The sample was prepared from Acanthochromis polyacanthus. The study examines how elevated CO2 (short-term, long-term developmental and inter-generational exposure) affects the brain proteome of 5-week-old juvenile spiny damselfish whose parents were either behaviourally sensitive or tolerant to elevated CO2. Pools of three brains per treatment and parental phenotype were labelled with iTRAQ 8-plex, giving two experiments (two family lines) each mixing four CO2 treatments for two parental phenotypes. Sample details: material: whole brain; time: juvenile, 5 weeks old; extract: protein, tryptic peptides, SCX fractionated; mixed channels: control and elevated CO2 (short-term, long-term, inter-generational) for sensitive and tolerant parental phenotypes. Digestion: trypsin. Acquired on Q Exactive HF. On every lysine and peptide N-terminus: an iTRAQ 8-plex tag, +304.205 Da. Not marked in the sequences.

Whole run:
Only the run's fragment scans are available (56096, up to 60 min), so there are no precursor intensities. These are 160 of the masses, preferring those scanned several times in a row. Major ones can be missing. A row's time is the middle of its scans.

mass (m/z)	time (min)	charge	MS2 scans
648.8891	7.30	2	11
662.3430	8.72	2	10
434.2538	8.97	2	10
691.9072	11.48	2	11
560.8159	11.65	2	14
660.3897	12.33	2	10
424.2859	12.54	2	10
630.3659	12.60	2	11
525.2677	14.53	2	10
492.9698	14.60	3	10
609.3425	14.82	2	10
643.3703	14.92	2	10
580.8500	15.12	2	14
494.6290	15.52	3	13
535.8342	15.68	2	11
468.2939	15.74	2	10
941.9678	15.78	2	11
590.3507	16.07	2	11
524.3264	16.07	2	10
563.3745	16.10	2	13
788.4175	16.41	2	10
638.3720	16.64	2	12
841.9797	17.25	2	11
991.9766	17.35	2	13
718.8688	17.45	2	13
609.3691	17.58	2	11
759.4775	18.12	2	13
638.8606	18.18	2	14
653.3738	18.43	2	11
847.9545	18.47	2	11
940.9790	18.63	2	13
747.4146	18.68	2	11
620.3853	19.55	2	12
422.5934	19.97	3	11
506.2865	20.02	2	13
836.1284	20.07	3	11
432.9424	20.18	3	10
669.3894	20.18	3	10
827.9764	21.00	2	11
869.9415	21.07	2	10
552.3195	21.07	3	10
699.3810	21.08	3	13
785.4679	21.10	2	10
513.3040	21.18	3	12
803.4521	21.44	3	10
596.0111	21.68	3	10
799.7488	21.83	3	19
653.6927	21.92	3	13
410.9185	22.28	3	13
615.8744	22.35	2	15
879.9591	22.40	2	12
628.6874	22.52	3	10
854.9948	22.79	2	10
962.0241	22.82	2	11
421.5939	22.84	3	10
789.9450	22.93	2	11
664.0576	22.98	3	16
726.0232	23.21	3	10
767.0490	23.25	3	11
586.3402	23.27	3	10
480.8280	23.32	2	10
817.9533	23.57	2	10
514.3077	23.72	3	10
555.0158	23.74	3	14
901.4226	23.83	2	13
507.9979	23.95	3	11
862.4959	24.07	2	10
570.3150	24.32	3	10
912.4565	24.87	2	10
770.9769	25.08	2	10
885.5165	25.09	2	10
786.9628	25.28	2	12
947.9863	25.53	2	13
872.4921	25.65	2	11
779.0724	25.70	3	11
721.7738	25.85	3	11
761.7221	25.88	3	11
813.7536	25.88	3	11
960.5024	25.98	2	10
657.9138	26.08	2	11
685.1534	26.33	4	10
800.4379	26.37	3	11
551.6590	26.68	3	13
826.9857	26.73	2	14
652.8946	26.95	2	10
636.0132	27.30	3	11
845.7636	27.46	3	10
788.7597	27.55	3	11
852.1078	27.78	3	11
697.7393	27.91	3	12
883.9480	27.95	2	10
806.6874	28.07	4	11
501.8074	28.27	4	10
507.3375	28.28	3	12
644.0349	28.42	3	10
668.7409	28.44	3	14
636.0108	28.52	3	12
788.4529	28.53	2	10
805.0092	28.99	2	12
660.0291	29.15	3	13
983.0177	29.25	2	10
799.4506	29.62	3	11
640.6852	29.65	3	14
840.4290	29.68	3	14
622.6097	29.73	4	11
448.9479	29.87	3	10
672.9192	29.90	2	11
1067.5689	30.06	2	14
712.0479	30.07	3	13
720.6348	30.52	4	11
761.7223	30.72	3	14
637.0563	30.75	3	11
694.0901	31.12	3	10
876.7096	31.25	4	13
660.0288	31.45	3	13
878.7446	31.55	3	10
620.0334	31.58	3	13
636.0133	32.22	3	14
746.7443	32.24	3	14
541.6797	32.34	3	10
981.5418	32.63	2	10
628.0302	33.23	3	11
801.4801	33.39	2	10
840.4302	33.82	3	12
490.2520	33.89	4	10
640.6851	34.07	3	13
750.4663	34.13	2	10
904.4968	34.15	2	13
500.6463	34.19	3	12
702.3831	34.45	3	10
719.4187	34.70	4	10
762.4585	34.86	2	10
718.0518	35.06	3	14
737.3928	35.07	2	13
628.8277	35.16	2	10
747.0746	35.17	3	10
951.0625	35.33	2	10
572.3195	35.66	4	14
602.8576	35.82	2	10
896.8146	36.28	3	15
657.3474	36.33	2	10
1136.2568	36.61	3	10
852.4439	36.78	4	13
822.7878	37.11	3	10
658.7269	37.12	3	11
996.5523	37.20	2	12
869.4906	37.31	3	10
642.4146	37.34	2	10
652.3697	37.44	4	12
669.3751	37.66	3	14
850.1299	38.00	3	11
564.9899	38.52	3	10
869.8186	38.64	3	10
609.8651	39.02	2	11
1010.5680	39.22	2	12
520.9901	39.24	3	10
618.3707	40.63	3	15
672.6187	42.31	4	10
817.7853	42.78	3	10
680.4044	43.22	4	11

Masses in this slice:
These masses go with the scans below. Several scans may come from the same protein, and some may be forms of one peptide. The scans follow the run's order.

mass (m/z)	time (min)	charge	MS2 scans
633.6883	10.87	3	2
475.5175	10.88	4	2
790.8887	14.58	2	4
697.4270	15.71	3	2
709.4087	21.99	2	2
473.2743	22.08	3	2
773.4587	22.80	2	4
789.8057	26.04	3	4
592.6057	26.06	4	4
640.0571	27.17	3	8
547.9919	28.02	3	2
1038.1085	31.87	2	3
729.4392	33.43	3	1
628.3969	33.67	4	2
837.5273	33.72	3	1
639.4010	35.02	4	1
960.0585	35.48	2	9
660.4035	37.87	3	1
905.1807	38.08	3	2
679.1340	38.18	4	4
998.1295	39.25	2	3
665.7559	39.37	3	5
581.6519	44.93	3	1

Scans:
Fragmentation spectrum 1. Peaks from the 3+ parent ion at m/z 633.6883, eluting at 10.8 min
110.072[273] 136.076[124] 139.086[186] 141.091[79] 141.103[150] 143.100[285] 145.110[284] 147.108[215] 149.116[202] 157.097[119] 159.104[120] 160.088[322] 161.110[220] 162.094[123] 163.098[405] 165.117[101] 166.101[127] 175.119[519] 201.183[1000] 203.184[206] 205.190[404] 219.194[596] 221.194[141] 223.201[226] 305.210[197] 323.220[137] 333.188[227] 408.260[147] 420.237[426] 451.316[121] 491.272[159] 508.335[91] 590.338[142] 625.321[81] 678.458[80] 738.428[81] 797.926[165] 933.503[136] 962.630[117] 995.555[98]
Peptide call: DAVTYTEHAKR [99%]
From: Histone H4 (A0A3Q1FG14)
Ions assigned:
* 110.072 = imm(H)
* 136.076 = imm(Y)
* 175.119 = y1
* 305.210 = cleaved tag
* 408.260 = y4++
* 420.237 = b1
* 491.272 = b2
* 590.338 = b3
* 678.458 = y3

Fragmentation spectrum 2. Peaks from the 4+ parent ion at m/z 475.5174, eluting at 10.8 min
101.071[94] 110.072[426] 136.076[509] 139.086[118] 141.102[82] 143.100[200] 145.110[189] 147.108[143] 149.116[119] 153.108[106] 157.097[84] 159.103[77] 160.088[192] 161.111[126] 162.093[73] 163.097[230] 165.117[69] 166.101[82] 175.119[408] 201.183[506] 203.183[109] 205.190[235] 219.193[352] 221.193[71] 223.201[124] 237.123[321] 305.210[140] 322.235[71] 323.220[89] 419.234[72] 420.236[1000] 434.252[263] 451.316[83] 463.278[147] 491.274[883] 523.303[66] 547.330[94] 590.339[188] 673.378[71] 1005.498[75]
Same neutral mass as scan 1, at another charge and at about the same time. Shared peaks include scan 1's b1, b2, b3 and y1.
Peptide call: DAVTYTEHAKR [99%]
From: Histone H4 (A0A3Q1FG14)
Ions assigned:
* 110.072 = imm(H)
* 136.076 = imm(Y)
* 175.119 = y1
* 305.210 = cleaved tag
* 420.236 = b1
* 463.278 = a2
* 491.274 = b2
* 523.303 = y6++
* 590.339 = b3
* 673.378 = b4-H2O

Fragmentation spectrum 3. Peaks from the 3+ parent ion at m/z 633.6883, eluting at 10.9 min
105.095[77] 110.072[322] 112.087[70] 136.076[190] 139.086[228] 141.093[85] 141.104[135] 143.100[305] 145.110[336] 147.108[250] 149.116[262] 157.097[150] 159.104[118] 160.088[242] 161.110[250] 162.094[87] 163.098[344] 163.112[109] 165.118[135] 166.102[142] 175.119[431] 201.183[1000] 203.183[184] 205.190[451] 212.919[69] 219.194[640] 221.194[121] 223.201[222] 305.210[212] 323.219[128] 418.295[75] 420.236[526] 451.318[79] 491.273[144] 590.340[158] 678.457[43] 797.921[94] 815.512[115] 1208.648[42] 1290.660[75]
Same precursor as scan 1 and at about the same time. Recurring here: that scan's b1, b2, b3, y1 and y3.
Peptide call: DAVTYTEHAKR [99%]
From: Histone H4 (A0A3Q1FG14)
Ions assigned:
* 110.072 = imm(H)
* 112.087 = imm(R-NH3)
* 136.076 = imm(Y)
* 175.119 = y1
* 305.210 = cleaved tag
* 420.236 = b1
* 491.273 = b2
* 590.340 = b3
* 678.457 = y3
* 815.512 = y4
* 1208.648 = y7

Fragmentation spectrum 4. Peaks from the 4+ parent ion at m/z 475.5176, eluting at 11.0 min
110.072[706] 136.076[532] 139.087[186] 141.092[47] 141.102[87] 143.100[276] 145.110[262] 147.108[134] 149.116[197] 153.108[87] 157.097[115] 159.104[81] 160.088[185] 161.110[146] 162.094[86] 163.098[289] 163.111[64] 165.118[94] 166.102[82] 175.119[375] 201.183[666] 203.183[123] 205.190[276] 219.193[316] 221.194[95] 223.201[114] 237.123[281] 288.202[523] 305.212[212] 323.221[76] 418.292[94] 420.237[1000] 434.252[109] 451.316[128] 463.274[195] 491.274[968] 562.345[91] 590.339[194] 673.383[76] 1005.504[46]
The same precursor as scan 2 and at about the same time. Shared peaks include that scan's b1, b2, b3 and y1.
Peptide call: DAVTYTEHAKR [90%]
From: Histone H4 (A0A3Q1FG14)
Ions assigned:
* 110.072 = imm(H)
* 136.076 = imm(Y)
* 175.119 = y1
* 305.212 = cleaved tag
* 420.237 = b1
* 463.274 = a2
* 491.274 = b2
* 562.345 = a3
* 590.339 = b3
* 673.383 = b4-H2O

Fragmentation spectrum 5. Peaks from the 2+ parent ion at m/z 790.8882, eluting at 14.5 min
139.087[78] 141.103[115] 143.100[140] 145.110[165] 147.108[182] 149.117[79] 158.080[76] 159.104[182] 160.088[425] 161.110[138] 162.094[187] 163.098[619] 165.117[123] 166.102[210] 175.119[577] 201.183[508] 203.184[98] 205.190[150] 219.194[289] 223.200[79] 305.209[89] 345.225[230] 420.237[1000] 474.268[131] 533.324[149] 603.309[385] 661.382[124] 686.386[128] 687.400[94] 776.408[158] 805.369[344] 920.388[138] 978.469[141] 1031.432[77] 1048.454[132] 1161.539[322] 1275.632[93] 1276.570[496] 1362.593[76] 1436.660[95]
Peptide call: DIQDSDEEAVR [99%]
From: Proteasome 26S subunit, non-ATPase 11 (A0A3Q1GYR2)
Ions assigned:
* 175.119 = y1
* 345.225 = y3
* 420.237 = b1
* 474.268 = y4
* 533.324 = b2
* 603.309 = y5
* 661.382 = b3
* 776.408 = b4
* 805.369 = y7
* 920.388 = y8
* 978.469 = b6
* 1031.432 = y9-NH3
* 1048.454 = y9
* 1161.539 = y10

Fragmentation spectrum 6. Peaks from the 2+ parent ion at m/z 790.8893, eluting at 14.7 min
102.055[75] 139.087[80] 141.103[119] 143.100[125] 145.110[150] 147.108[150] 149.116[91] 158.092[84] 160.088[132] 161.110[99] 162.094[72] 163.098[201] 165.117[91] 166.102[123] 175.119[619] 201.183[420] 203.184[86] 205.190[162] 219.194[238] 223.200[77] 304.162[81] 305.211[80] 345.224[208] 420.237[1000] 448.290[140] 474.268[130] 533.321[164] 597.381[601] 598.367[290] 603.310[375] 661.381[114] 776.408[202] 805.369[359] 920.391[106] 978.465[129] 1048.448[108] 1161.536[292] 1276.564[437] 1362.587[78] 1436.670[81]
The same precursor as scan 5 and at about the same time. Recurring here: that scan's y1, y3, y4, y5, y7, y8, y9 and y10.
Peptide call: DIQDSDEEAVR [99%]
From: Proteasome 26S subunit, non-ATPase 11 (A0A3Q1GYR2)
Ions assigned:
* 102.055 = imm(E)
* 158.092 = y1-NH3
* 175.119 = y1
* 305.211 = cleaved tag
* 345.224 = y3
* 420.237 = b1
* 474.268 = y4
* 533.321 = b2
* 603.310 = y5
* 661.381 = b3
* 776.408 = b4
* 805.369 = y7
* 920.391 = y8
* 978.465 = b6
* 1048.448 = y9
* 1161.536 = y10

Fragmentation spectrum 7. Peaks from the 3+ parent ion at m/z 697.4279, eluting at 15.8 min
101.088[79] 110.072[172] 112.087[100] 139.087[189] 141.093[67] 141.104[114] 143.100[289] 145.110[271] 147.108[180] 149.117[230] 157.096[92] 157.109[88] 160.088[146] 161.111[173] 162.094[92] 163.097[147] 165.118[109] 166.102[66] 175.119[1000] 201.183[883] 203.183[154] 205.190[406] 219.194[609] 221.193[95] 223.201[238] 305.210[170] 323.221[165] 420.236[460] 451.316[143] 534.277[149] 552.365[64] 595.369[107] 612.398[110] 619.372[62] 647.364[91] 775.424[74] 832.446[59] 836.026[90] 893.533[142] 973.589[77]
Peptide call: DNIQGITKPAIRR [99%]
From: Histone H4 (A0A3Q1FG14)
Ions assigned:
* 112.087 = imm(R-NH3)
* 157.109 = y1-H2O
* 175.119 = y1
* 305.210 = cleaved tag
* 420.236 = b1
* 534.277 = b2
* 595.369 = y5-NH3
* 612.398 = y5
* 619.372 = a3
* 647.364 = b3
* 775.424 = b4
* 832.446 = b5
* 836.026 = y12++

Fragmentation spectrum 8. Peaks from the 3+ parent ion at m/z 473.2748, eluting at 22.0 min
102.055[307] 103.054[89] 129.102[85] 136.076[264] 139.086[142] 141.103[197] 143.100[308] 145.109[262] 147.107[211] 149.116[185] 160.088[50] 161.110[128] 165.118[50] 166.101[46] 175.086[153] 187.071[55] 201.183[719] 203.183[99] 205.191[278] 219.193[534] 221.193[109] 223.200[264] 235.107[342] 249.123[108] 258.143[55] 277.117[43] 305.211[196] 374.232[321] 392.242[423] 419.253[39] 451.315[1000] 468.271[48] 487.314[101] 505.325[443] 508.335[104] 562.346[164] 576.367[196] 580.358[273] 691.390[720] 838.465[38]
Peptide call: SLADFEK [99%]
From: Proteasome 26S subunit, non-ATPase 11 (A0A3Q1GYR2)
Ions assigned:
* 102.055 = imm(E)
* 305.211 = cleaved tag
* 392.242 = b1
* 451.315 = y1
* 487.314 = b2-H2O
* 505.325 = b2
* 562.346 = y2-H2O
* 576.367 = b3
* 580.358 = y2
* 691.390 = b4
* 838.465 = b5

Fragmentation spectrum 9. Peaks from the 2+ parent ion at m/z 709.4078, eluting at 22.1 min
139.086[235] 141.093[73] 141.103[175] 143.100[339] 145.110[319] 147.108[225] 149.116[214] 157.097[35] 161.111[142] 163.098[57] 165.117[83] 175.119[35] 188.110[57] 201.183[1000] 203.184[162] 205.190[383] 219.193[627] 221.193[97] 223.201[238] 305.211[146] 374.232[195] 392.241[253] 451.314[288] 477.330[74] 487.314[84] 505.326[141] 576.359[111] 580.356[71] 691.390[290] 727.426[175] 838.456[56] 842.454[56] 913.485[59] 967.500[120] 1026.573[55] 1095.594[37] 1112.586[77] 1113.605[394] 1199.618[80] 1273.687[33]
The same neutral mass as scan 8, at another charge and at about the same time. Recurring here: that scan's b1, b2, b3, b4, b5, y1 and y2.
Peptide call: SLADFEK [99%]
From: Proteasome 26S subunit, non-ATPase 11 (A0A3Q1GYR2)
Ions assigned:
* 305.211 = cleaved tag
* 392.241 = b1
* 451.314 = y1
* 477.330 = a2
* 487.314 = b2-H2O
* 505.326 = b2
* 576.359 = b3
* 580.356 = y2
* 691.390 = b4
* 727.426 = y3
* 838.456 = b5
* 842.454 = y4
* 913.485 = y5
* 967.500 = b6
* 1026.573 = y6

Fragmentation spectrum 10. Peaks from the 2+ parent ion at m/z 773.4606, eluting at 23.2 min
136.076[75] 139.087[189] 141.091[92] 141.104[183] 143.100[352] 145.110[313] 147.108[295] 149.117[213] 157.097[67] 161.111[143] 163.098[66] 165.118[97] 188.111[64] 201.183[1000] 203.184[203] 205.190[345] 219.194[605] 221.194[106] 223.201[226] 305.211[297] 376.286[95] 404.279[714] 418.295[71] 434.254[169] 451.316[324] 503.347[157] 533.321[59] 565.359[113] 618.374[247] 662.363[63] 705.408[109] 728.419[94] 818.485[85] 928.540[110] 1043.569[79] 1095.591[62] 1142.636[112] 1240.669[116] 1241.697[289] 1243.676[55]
Peptide call: VVDSLYNK [99%]
From: Proteasome 26S subunit, non-ATPase 11 (A0A3Q1GYR2)
Ions assigned:
* 136.076 = imm(Y)
* 305.211 = cleaved tag
* 376.286 = a1
* 404.279 = b1
* 451.316 = y1
* 503.347 = b2
* 565.359 = y2
* 618.374 = b3
* 705.408 = b4
* 728.419 = y3
* 818.485 = b5
* 928.540 = y5
* 1043.569 = y6
* 1095.591 = b7
* 1142.636 = y7

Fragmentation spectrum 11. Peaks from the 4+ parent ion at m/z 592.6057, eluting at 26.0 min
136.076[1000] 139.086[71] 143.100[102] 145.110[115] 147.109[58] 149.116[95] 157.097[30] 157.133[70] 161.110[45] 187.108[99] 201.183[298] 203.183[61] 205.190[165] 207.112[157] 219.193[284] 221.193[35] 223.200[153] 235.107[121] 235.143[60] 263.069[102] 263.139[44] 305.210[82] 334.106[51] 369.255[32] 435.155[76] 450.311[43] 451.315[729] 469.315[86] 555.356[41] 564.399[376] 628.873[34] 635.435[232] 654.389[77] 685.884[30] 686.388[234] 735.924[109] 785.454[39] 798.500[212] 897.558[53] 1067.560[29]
Peptide call: KTVTAM(+15.99)DVVYALK [99%]
From: Histone H4 (A0A3Q1FG14)
Ions assigned:
* 136.076 = imm(Y)
* 207.112 = internal-YA-CO
* 235.107 = internal-YA
* 235.143 = internal-VY-CO
* 263.069 = internal-M(+15.99)D
* 263.139 = internal-VY
* 305.210 = cleaved tag
* 334.106 = internal-AM(+15.99)D
* 369.255 = b1++
* 451.315 = y1
* 469.315 = b3++
* 555.356 = b5++
* 564.399 = y2
* 628.873 = b6++
* 635.435 = y3
* 686.388 = b7++
* 735.924 = b8++
* 785.454 = b9++
* 798.500 = y4
* 897.558 = y5

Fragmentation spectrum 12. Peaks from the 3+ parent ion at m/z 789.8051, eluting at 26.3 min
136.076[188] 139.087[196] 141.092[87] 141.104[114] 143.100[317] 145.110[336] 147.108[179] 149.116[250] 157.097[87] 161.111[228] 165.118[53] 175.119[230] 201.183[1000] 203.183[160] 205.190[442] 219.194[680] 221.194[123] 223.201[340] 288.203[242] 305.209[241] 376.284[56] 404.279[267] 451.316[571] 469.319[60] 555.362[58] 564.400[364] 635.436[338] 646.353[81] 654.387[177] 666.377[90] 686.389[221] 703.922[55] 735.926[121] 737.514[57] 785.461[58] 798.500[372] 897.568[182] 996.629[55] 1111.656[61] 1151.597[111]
Same neutral mass as scan 11, in a different charge state and at about the same time. The peaks in common include scan 11's b7++, b8++, b9++, y1, y2, y3, y4 and y5.
Peptide call: KTVTAM(+15.99)DVVYALK [99%]
From: Histone H4 (A0A3Q1FG14)
Ions assigned:
* 136.076 = imm(Y)
* 305.209 = cleaved tag
* 451.316 = y1
* 469.319 = b3++
* 555.362 = b5++
* 564.400 = y2
* 635.436 = y3
* 686.389 = b7++
* 735.926 = b8++
* 737.514 = b1
* 785.461 = b9++
* 798.500 = y4
* 897.568 = y5
* 996.629 = y6
* 1111.656 = y7

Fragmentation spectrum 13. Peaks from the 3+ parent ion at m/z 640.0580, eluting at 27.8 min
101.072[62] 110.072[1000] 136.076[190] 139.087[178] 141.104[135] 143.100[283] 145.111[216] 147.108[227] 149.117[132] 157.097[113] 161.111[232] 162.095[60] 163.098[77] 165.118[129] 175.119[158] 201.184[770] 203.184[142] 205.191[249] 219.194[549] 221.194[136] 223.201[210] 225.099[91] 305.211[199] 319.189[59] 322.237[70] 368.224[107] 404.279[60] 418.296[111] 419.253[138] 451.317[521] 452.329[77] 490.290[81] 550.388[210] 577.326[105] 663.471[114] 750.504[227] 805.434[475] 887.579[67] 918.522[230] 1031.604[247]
Peptide call: NASIDILHSIVK [99%]
From: Proteasome 26S subunit, non-ATPase 11 (A0A3Q1GYR2)
Ions assigned:
* 110.072 = imm(H)
* 225.099 = internal-HS
* 305.211 = cleaved tag
* 419.253 = b1
* 451.317 = y1
* 490.290 = b2
* 550.388 = y2
* 577.326 = b3
* 663.471 = y3
* 750.504 = y4
* 805.434 = b5
* 918.522 = b6
* 1031.604 = b7

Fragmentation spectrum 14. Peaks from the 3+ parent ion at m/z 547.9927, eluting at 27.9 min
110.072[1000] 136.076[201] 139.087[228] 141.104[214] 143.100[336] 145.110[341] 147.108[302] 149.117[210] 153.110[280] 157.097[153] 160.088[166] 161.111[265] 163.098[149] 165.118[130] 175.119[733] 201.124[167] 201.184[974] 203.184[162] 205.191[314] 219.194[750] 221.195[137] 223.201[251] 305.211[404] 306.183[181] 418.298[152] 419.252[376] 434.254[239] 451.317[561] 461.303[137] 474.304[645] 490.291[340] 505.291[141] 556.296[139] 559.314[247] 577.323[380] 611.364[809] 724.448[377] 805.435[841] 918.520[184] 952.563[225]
Peptide call: NASIDILHSIVR [99%]
From: a variant or close relative of Proteasome 26S subunit, non-ATPase 11 (A0A3Q1GYR2)
Ions assigned:
* 110.072 = imm(H)
* 175.119 = y1
* 201.124 = internal-SI
* 305.211 = cleaved tag
* 306.183 = y5++
* 419.252 = b1
* 474.304 = y4
* 490.291 = b2
* 559.314 = b3-H2O
* 577.323 = b3
* 611.364 = y5
* 724.448 = y6
* 805.435 = b5
* 918.520 = b6
* 952.563 = y8

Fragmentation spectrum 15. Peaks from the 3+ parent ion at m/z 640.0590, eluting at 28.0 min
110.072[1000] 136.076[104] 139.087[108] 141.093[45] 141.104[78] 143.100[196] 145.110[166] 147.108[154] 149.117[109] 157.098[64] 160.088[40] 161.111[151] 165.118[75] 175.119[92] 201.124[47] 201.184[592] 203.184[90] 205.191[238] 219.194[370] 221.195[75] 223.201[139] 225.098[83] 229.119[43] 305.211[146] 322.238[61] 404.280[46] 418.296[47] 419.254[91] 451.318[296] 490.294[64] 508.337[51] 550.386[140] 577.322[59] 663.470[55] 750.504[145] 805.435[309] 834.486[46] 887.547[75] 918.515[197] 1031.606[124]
Same precursor as scan 13 and at about the same time. Recurring here: that scan's b3, b5, b6, b7, y1, y2, y3 and y4.
Peptide call: NASIDILHSIVK [99%]
From: Proteasome 26S subunit, non-ATPase 11 (A0A3Q1GYR2)
Ions assigned:
* 110.072 = imm(H)
* 201.124 = internal-SI
* 225.098 = internal-HS
* 229.119 = internal-ID
* 305.211 = cleaved tag
* 419.254 = b1
* 451.318 = y1
* 490.294 = b2
* 550.386 = y2
* 577.322 = b3
* 663.470 = y3
* 750.504 = y4
* 805.435 = b5
* 887.547 = y5
* 918.515 = b6
* 1031.606 = b7

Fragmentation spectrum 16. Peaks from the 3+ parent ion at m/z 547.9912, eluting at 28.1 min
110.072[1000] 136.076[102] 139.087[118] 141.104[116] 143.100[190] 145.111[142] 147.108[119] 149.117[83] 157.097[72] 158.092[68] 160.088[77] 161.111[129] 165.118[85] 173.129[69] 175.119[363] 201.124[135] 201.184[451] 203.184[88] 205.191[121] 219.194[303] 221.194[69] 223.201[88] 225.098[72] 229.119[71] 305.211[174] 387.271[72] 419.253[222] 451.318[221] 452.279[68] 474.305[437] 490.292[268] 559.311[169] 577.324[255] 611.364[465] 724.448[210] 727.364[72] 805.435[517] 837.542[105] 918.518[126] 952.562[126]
The same precursor as scan 14 and at about the same time. Recurring here: scan 14's b3, b5, b6, y1, y4, y5, y6 and y8.
Peptide call: NASIDILHSIVR [99%]
From: a variant or close relative of Proteasome 26S subunit, non-ATPase 11 (A0A3Q1GYR2)
Ions assigned:
* 110.072 = imm(H)
* 158.092 = y1-NH3
* 173.129 = internal-SI-CO
* 175.119 = y1
* 201.124 = internal-SI
* 225.098 = internal-HS
* 229.119 = internal-ID
* 305.211 = cleaved tag
* 387.271 = y3
* 419.253 = b1
* 474.305 = y4
* 490.292 = b2
* 559.311 = b3-H2O
* 577.324 = b3
* 611.364 = y5
* 724.448 = y6
* 805.435 = b5
* 837.542 = y7
* 918.518 = b6
* 952.562 = y8

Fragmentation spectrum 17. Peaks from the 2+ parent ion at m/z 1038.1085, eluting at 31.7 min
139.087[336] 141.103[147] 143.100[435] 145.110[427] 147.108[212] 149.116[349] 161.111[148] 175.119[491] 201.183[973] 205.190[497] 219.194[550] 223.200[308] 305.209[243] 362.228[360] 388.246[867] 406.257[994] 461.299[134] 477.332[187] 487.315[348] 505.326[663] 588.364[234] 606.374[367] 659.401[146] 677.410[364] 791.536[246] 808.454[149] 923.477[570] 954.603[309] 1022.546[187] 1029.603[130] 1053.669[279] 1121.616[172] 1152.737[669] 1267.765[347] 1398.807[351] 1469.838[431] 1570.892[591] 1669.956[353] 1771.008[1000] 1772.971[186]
Peptide call: TVTAMDVVYALKR [99%]
From: Histone H4 (A0A3Q1FG14)
Ions assigned:
* 175.119 = y1
* 305.209 = cleaved tag
* 406.257 = b1
* 477.332 = a2
* 487.315 = b2-H2O
* 505.326 = b2
* 588.364 = b3-H2O
* 606.374 = b3
* 659.401 = b4-H2O
* 677.410 = b4
* 791.536 = y4
* 808.454 = b5
* 923.477 = b6
* 954.603 = y5
* 1022.546 = b7
* 1029.603 = precursor-NH3++
* 1053.669 = y6
* 1121.616 = b8
* 1152.737 = y7
* 1267.765 = y8
* 1398.807 = y9
* 1469.838 = y10
* 1570.892 = y11
* 1669.956 = y12

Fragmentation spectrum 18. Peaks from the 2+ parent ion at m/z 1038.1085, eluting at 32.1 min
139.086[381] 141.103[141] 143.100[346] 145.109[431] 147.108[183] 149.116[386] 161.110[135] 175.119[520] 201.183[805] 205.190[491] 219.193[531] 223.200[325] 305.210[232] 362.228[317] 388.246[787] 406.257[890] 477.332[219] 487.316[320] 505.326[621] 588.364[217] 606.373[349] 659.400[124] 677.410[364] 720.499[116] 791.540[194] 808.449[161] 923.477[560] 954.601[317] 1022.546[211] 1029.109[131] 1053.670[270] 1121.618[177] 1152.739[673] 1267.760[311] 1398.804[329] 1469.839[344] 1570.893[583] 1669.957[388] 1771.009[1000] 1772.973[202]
Same precursor as scan 17 and at about the same time. Recurring here: scan 17's y5, y6, y7, y8, y9, y10, y11 and y12.
Peptide call: TVTAMDVVYALKR [99%]
From: Histone H4 (A0A3Q1FG14)
Ions assigned:
* 175.119 = y1
* 305.210 = cleaved tag
* 406.257 = b1
* 477.332 = a2
* 487.316 = b2-H2O
* 505.326 = b2
* 588.364 = b3-H2O
* 606.373 = b3
* 659.400 = b4-H2O
* 677.410 = b4
* 720.499 = y3
* 791.540 = y4
* 808.449 = b5
* 923.477 = b6
* 954.601 = y5
* 1022.546 = b7
* 1029.109 = precursor-H2O++
* 1053.670 = y6
* 1121.618 = b8
* 1152.739 = y7
* 1267.760 = y8
* 1398.804 = y9
* 1469.839 = y10
* 1570.893 = y11
* 1669.957 = y12

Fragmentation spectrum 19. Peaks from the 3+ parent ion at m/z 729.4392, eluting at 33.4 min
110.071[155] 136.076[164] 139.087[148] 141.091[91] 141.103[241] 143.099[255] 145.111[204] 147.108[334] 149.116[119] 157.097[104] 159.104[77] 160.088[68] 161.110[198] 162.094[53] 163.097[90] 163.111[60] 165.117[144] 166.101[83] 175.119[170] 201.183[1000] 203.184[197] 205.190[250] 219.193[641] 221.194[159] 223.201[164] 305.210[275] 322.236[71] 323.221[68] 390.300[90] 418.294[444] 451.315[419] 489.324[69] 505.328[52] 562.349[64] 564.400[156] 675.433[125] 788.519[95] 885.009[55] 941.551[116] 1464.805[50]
Peptide call: ISGLIYEETRGVLK [99%]
From: Histone H4 (A0A3Q1FG14)
Ions assigned:
* 136.076 = imm(Y)
* 305.210 = cleaved tag
* 390.300 = a1
* 418.294 = b1
* 451.315 = y1
* 489.324 = y6++
* 505.328 = b2
* 562.349 = b3
* 564.400 = y2
* 675.433 = b4
* 788.519 = b5
* 885.009 = y13++

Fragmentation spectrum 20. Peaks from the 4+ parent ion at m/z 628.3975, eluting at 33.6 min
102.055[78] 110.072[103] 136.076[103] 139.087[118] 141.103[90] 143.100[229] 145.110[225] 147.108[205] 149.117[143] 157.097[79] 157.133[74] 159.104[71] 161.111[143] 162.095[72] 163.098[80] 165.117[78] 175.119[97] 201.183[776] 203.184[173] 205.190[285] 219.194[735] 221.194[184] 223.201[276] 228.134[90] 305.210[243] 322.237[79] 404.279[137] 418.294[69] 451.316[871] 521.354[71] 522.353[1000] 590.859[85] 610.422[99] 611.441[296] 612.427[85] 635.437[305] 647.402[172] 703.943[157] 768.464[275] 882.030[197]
Peptide call: VKEQSILELGGLLAK [99%]
From: Proteasome 26S subunit, non-ATPase 11 (A0A3Q1GYR2)
Ions assigned:
* 102.055 = imm(E)
* 228.134 = internal-LGG
* 305.210 = cleaved tag
* 404.279 = b1
* 451.316 = y1
* 522.353 = y2
* 590.859 = b5++
* 635.437 = y3
* 647.402 = b6++
* 703.943 = b7++
* 768.464 = b8++
* 882.030 = b11++

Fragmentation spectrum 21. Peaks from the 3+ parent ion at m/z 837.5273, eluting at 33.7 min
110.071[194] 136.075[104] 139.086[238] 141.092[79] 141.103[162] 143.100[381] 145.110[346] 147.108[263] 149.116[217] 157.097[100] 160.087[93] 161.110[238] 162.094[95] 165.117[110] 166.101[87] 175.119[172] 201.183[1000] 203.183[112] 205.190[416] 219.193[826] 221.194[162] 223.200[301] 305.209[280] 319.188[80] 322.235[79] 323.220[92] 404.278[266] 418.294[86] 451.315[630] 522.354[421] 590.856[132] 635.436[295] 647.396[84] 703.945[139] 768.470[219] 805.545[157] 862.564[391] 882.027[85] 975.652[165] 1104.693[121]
The same neutral mass as scan 20, at another charge and at about the same time. The peaks in common include that scan's b5++, b6++, b7++, b8++, b11++, y1, y2 and y3.
Peptide call: VKEQSILELGGLLAK [99%]
From: Proteasome 26S subunit, non-ATPase 11 (A0A3Q1GYR2)
Ions assigned:
* 404.278 = b1
* 451.315 = y1
* 522.354 = y2
* 590.856 = b5++
* 635.436 = y3
* 647.396 = b6++
* 703.945 = b7++
* 768.470 = b8++
* 805.545 = y5
* 862.564 = y6
* 882.027 = b11++
* 975.652 = y7
* 1104.693 = y8

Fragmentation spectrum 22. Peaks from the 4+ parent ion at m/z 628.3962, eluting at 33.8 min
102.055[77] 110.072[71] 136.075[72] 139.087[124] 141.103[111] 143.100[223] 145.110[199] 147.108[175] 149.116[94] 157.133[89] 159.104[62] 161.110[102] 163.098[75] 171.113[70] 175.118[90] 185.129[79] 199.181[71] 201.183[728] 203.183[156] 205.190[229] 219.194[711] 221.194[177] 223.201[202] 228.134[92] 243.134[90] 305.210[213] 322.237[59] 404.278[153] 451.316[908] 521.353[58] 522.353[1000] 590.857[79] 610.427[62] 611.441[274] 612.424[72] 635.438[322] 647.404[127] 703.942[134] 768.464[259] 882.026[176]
Same neutral mass as scan 21, in a different charge state and at about the same time. The peaks in common include that scan's b5++, b6++, b7++, b8++, b11++, y1, y2 and y3.
Peptide call: VKEQSILELGGLLAK [99%]
From: Proteasome 26S subunit, non-ATPase 11 (A0A3Q1GYR2)
Ions assigned:
* 102.055 = imm(E)
* 228.134 = internal-LGG
* 305.210 = cleaved tag
* 404.278 = b1
* 451.316 = y1
* 522.353 = y2
* 590.857 = b5++
* 635.438 = y3
* 647.404 = b6++
* 703.942 = b7++
* 768.464 = b8++
* 882.026 = b11++

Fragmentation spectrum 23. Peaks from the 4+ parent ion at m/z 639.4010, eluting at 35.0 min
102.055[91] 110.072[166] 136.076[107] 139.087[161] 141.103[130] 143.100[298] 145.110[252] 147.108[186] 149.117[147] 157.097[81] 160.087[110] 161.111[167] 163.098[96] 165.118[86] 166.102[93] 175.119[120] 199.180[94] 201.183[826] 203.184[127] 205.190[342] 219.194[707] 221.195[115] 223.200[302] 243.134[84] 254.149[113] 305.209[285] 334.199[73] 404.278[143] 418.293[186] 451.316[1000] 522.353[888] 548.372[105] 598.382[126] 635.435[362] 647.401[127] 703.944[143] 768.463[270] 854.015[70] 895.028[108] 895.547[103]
Peptide call: VKEQSILELGTLLAK [99%]
From: a variant or close relative of Proteasome 26S subunit, non-ATPase 11 (A0A3Q1GYR2)
Ions assigned:
* 102.055 = imm(E)
* 305.209 = cleaved tag
* 404.278 = b1
* 451.316 = y1
* 522.353 = y2
* 635.435 = y3
* 647.401 = b6++
* 703.944 = b7++
* 768.463 = b8++
* 895.028 = b11-H2O++

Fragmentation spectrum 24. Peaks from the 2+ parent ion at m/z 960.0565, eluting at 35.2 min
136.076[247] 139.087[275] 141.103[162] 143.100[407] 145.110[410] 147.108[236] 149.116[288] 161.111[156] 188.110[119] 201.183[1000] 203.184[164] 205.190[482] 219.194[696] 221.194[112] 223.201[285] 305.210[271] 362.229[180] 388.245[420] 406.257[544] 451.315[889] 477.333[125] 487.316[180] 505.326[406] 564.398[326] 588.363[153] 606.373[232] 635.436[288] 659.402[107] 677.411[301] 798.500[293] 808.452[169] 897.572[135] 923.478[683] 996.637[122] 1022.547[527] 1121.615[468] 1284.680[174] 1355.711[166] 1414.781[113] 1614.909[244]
Against scan 17, the neutral mass is about 156.10 Da lighter. The peaks in common include that scan's b1, b2, b3, b4, b5, b6, b7 and b8. Moved by the same mass: scan 17's y4 to 635.436 (y3 here), y5 to 798.500 (y4 here), y6 to 897.572 (y5 here), y7 to 996.637 (y6 here), y11 to 1414.781 (y10 here).
Peptide call: TVTAMDVVYALK [99%]
From: Histone H4 (A0A3Q1FG14)
Ions assigned:
* 136.076 = imm(Y)
* 305.210 = cleaved tag
* 406.257 = b1
* 451.315 = y1
* 477.333 = a2
* 487.316 = b2-H2O
* 505.326 = b2
* 564.398 = y2
* 588.363 = b3-H2O
* 606.373 = b3
* 635.436 = y3
* 659.402 = b4-H2O
* 677.411 = b4
* 798.500 = y4
* 808.452 = b5
* 897.572 = y5
* 923.478 = b6
* 996.637 = y6
* 1022.547 = b7
* 1121.615 = b8
* 1284.680 = b9
* 1355.711 = b10
* 1414.781 = y10

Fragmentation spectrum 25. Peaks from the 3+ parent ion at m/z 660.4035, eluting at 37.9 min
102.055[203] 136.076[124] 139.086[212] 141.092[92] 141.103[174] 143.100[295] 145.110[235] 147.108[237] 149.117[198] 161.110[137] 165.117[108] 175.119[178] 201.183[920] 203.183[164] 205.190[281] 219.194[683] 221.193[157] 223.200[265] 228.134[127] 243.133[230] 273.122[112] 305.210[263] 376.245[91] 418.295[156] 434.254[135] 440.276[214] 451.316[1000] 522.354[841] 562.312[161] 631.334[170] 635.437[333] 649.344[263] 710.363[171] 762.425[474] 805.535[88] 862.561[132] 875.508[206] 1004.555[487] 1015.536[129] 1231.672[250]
Compared with scan 22, the neutral mass is about 531.37 Da lighter. The peaks in common include that scan's y1, y2 and y3.
Peptide call: EQSILELGGLLAK [99%]
From: Proteasome 26S subunit, non-ATPase 11 (A0A3Q1GYR2)
Ions assigned:
* 102.055 = imm(E)
* 228.134 = internal-LGG
* 243.133 = internal-LE
* 305.210 = cleaved tag
* 434.254 = b1
* 451.316 = y1
* 522.354 = y2
* 562.312 = b2
* 631.334 = b3-H2O
* 635.437 = y3
* 649.344 = b3
* 762.425 = b4
* 805.535 = y5
* 862.561 = y6
* 875.508 = b5
* 1004.555 = b6
* 1231.672 = b9

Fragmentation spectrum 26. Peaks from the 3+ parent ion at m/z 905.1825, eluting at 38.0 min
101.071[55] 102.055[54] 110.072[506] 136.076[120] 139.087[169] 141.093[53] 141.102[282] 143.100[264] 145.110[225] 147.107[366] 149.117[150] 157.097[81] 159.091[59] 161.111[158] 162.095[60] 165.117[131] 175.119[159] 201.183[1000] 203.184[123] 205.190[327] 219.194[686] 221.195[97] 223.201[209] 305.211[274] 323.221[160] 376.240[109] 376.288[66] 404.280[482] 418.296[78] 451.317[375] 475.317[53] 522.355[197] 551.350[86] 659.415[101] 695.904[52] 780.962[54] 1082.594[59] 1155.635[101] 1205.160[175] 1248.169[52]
Peptide call: VFLENVIRDAVTYTEHAK [90%]
From: Histone H4 (A0A3Q1FG14)
Ions assigned:
* 102.055 = imm(E)
* 110.072 = imm(H)
* 136.076 = imm(Y)
* 305.211 = cleaved tag
* 376.288 = a1
* 404.280 = b1
* 451.317 = y1
* 522.355 = y2
* 551.350 = b2
* 659.415 = y3
* 695.904 = b9++
* 780.962 = b11++
* 1155.635 = y17++

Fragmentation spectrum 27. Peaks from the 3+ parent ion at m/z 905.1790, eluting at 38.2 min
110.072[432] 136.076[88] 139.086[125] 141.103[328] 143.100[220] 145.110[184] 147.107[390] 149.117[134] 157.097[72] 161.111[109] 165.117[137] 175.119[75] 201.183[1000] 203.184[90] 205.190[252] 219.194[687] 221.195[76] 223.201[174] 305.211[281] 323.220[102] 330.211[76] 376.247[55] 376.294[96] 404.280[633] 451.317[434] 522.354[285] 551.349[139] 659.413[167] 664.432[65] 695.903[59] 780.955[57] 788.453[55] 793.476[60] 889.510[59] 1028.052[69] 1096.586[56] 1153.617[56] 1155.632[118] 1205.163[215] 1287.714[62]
Same precursor as scan 26 and at about the same time. Shared peaks include that scan's b1, b2, b9++, b11++, y1, y2, y3 and y17++.
Peptide call: VFLENVIRDAVTYTEHAK [99%]
From: Histone H4 (A0A3Q1FG14)
Ions assigned:
* 110.072 = imm(H)
* 136.076 = imm(Y)
* 305.211 = cleaved tag
* 330.211 = y3++
* 404.280 = b1
* 451.317 = y1
* 522.354 = y2
* 551.349 = b2
* 659.413 = y3
* 664.432 = b3
* 695.903 = b9++
* 780.955 = b11++
* 788.453 = y4
* 793.476 = b4
* 889.510 = y5
* 1028.052 = b15++
* 1096.586 = b16++
* 1153.617 = y7
* 1155.632 = y17++

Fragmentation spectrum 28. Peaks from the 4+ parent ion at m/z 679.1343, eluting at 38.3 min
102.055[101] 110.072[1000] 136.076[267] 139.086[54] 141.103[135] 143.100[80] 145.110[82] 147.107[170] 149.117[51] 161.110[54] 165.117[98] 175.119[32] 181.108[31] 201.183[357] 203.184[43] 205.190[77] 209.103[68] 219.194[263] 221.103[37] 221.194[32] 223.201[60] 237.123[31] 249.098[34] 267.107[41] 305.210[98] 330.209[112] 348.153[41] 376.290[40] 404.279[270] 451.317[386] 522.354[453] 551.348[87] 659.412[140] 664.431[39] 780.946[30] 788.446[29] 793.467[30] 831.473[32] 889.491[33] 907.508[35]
The same neutral mass as scan 27, in a different charge state and at about the same time. The peaks in common include that scan's b3, b4, b11++, y1, y2, y3, y3++ and y4.
Peptide call: VFLENVIRDAVTYTEHAK [99%]
From: Histone H4 (A0A3Q1FG14)
Ions assigned:
* 102.055 = imm(E)
* 110.072 = imm(H)
* 136.076 = imm(Y)
* 181.108 = internal-HA-CO
* 209.103 = internal-HA
* 249.098 = internal-EH-H2O
* 267.107 = internal-EH
* 305.210 = cleaved tag
* 330.209 = y3++
* 404.279 = b1
* 451.317 = y1
* 522.354 = y2
* 551.348 = b2
* 659.412 = y3
* 664.431 = b3
* 780.946 = b11++
* 788.446 = y4
* 793.467 = b4
* 831.473 = b12++
* 907.508 = b5

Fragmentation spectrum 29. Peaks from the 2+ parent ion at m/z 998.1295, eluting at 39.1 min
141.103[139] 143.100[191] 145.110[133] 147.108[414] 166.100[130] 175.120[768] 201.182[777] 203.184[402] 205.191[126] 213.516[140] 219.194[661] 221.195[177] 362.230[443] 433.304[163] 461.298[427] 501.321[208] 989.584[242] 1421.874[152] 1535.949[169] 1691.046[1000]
Peptide call: GVLKVFLENVIR [99%]
From: Histone H4 (A0A3Q1FG14)
Ions assigned:
* 175.120 = y1
* 362.230 = b1
* 433.304 = a2
* 461.298 = b2
* 501.321 = y4
* 989.584 = y8
* 1421.874 = y9
* 1691.046 = b10-NH3

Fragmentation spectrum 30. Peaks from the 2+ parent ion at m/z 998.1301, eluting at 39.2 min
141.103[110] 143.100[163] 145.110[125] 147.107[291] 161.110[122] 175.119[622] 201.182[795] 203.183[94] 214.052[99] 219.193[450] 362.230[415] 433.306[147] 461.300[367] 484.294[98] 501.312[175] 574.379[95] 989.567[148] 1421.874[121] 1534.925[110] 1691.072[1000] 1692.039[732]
The same precursor as scan 29 and at about the same time. Shared peaks include that scan's b1, b2, y1, y4, y8 and y9.
Peptide call: GVLKVFLENVIR [99%]
From: Histone H4 (A0A3Q1FG14)
Ions assigned:
* 175.119 = y1
* 362.230 = b1
* 433.306 = a2
* 461.300 = b2
* 484.294 = y4-NH3
* 501.312 = y4
* 574.379 = b3
* 989.567 = y8
* 1421.874 = y9
* 1534.925 = y10

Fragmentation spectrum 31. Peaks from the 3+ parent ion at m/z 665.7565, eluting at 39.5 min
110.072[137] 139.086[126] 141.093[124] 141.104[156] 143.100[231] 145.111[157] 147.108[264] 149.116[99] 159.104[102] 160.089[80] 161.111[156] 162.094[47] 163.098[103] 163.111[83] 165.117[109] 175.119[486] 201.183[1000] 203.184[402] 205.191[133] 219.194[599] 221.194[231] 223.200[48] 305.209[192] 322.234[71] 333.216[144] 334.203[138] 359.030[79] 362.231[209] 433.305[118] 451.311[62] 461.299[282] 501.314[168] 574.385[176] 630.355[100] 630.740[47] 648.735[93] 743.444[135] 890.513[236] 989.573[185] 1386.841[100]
Same neutral mass as scan 30, in a different charge state and at about the same time. The peaks in common include that scan's b1, b2, b3, y1, y4 and y8.
Peptide call: GVLKVFLENVIR [99%]
From: Histone H4 (A0A3Q1FG14)
Ions assigned:
* 175.119 = y1
* 305.209 = cleaved tag
* 362.231 = b1
* 433.305 = a2
* 461.299 = b2
* 501.314 = y4
* 574.385 = b3
* 630.355 = y5
* 743.444 = y6
* 890.513 = y7
* 989.573 = y8

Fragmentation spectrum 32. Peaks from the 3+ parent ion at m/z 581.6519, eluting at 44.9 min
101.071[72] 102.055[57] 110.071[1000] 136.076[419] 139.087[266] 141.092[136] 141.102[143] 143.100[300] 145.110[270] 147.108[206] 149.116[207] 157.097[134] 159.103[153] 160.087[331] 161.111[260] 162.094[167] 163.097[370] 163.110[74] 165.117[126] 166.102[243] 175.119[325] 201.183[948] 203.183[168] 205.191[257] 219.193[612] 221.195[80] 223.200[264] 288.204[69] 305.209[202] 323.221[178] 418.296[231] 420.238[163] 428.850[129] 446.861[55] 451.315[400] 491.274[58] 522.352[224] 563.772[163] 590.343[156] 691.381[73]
Relative to scan 2, the neutral mass is about 156.11 Da lighter. Recurring here: that scan's b1, b2 and b3.
Peptide call: DAVTYTEHAK [90%]
From: Histone H4 (A0A3Q1FG14)
Ions assigned:
* 102.055 = imm(E)
* 110.071 = imm(H)
* 136.076 = imm(Y)
* 305.209 = cleaved tag
* 420.238 = b1
* 451.315 = y1
* 491.274 = b2
* 522.352 = y2
* 590.343 = b3
* 691.381 = b4

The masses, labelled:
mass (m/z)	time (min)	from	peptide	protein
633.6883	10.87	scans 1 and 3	DAVTYTEHAKR	Histone H4 (A0A3Q1FG14)
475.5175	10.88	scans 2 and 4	DAVTYTEHAKR	Histone H4 (A0A3Q1FG14)
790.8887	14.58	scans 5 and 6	DIQDSDEEAVR	Proteasome 26S subunit, non-ATPase 11 (A0A3Q1GYR2)
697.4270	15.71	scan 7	DNIQGITKPAIRR	Histone H4 (A0A3Q1FG14)
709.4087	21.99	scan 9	SLADFEK	Proteasome 26S subunit, non-ATPase 11 (A0A3Q1GYR2)
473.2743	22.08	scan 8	SLADFEK	Proteasome 26S subunit, non-ATPase 11 (A0A3Q1GYR2)
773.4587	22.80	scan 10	VVDSLYNK	Proteasome 26S subunit, non-ATPase 11 (A0A3Q1GYR2)
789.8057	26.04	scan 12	KTVTAM(+15.99)DVVYALK	Histone H4 (A0A3Q1FG14)
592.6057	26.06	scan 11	KTVTAM(+15.99)DVVYALK	Histone H4 (A0A3Q1FG14)
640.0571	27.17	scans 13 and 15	NASIDILHSIVK	Proteasome 26S subunit, non-ATPase 11 (A0A3Q1GYR2)
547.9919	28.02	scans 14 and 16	NASIDILHSIVR	a variant or close relative of Proteasome 26S subunit, non-ATPase 11 (A0A3Q1GYR2)
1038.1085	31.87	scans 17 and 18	TVTAMDVVYALKR	Histone H4 (A0A3Q1FG14)
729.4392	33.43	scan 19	ISGLIYEETRGVLK	Histone H4 (A0A3Q1FG14)
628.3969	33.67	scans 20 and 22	VKEQSILELGGLLAK	Proteasome 26S subunit, non-ATPase 11 (A0A3Q1GYR2)
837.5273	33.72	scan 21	VKEQSILELGGLLAK	Proteasome 26S subunit, non-ATPase 11 (A0A3Q1GYR2)
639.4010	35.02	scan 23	VKEQSILELGTLLAK	a variant or close relative of Proteasome 26S subunit, non-ATPase 11 (A0A3Q1GYR2)
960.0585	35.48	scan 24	TVTAMDVVYALK	Histone H4 (A0A3Q1FG14)
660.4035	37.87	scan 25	EQSILELGGLLAK	Proteasome 26S subunit, non-ATPase 11 (A0A3Q1GYR2)
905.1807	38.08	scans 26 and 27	VFLENVIRDAVTYTEHAK	Histone H4 (A0A3Q1FG14)
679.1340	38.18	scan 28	VFLENVIRDAVTYTEHAK	Histone H4 (A0A3Q1FG14)
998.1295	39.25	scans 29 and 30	GVLKVFLENVIR	Histone H4 (A0A3Q1FG14)
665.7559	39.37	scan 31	GVLKVFLENVIR	Histone H4 (A0A3Q1FG14)
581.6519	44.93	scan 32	DAVTYTEHAK	Histone H4 (A0A3Q1FG14)

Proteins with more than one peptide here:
- Scans 1, 2, 3, 4, 7, 11, 12, 17, 18, 19, 24, 26, 27, 28, 29, 30, 31 and 32: 9 peptides of Histone H4 (A0A3Q1FG14). These scans cover residues 54-66 and 76-122 of its 132 residues.
- Scans 5, 6, 8, 9, 10, 13, 14, 15, 16, 20, 21, 22, 23 and 25: 8 peptides of Proteasome 26S subunit, non-ATPase 11 (A0A3Q1GYR2) or of its close relatives.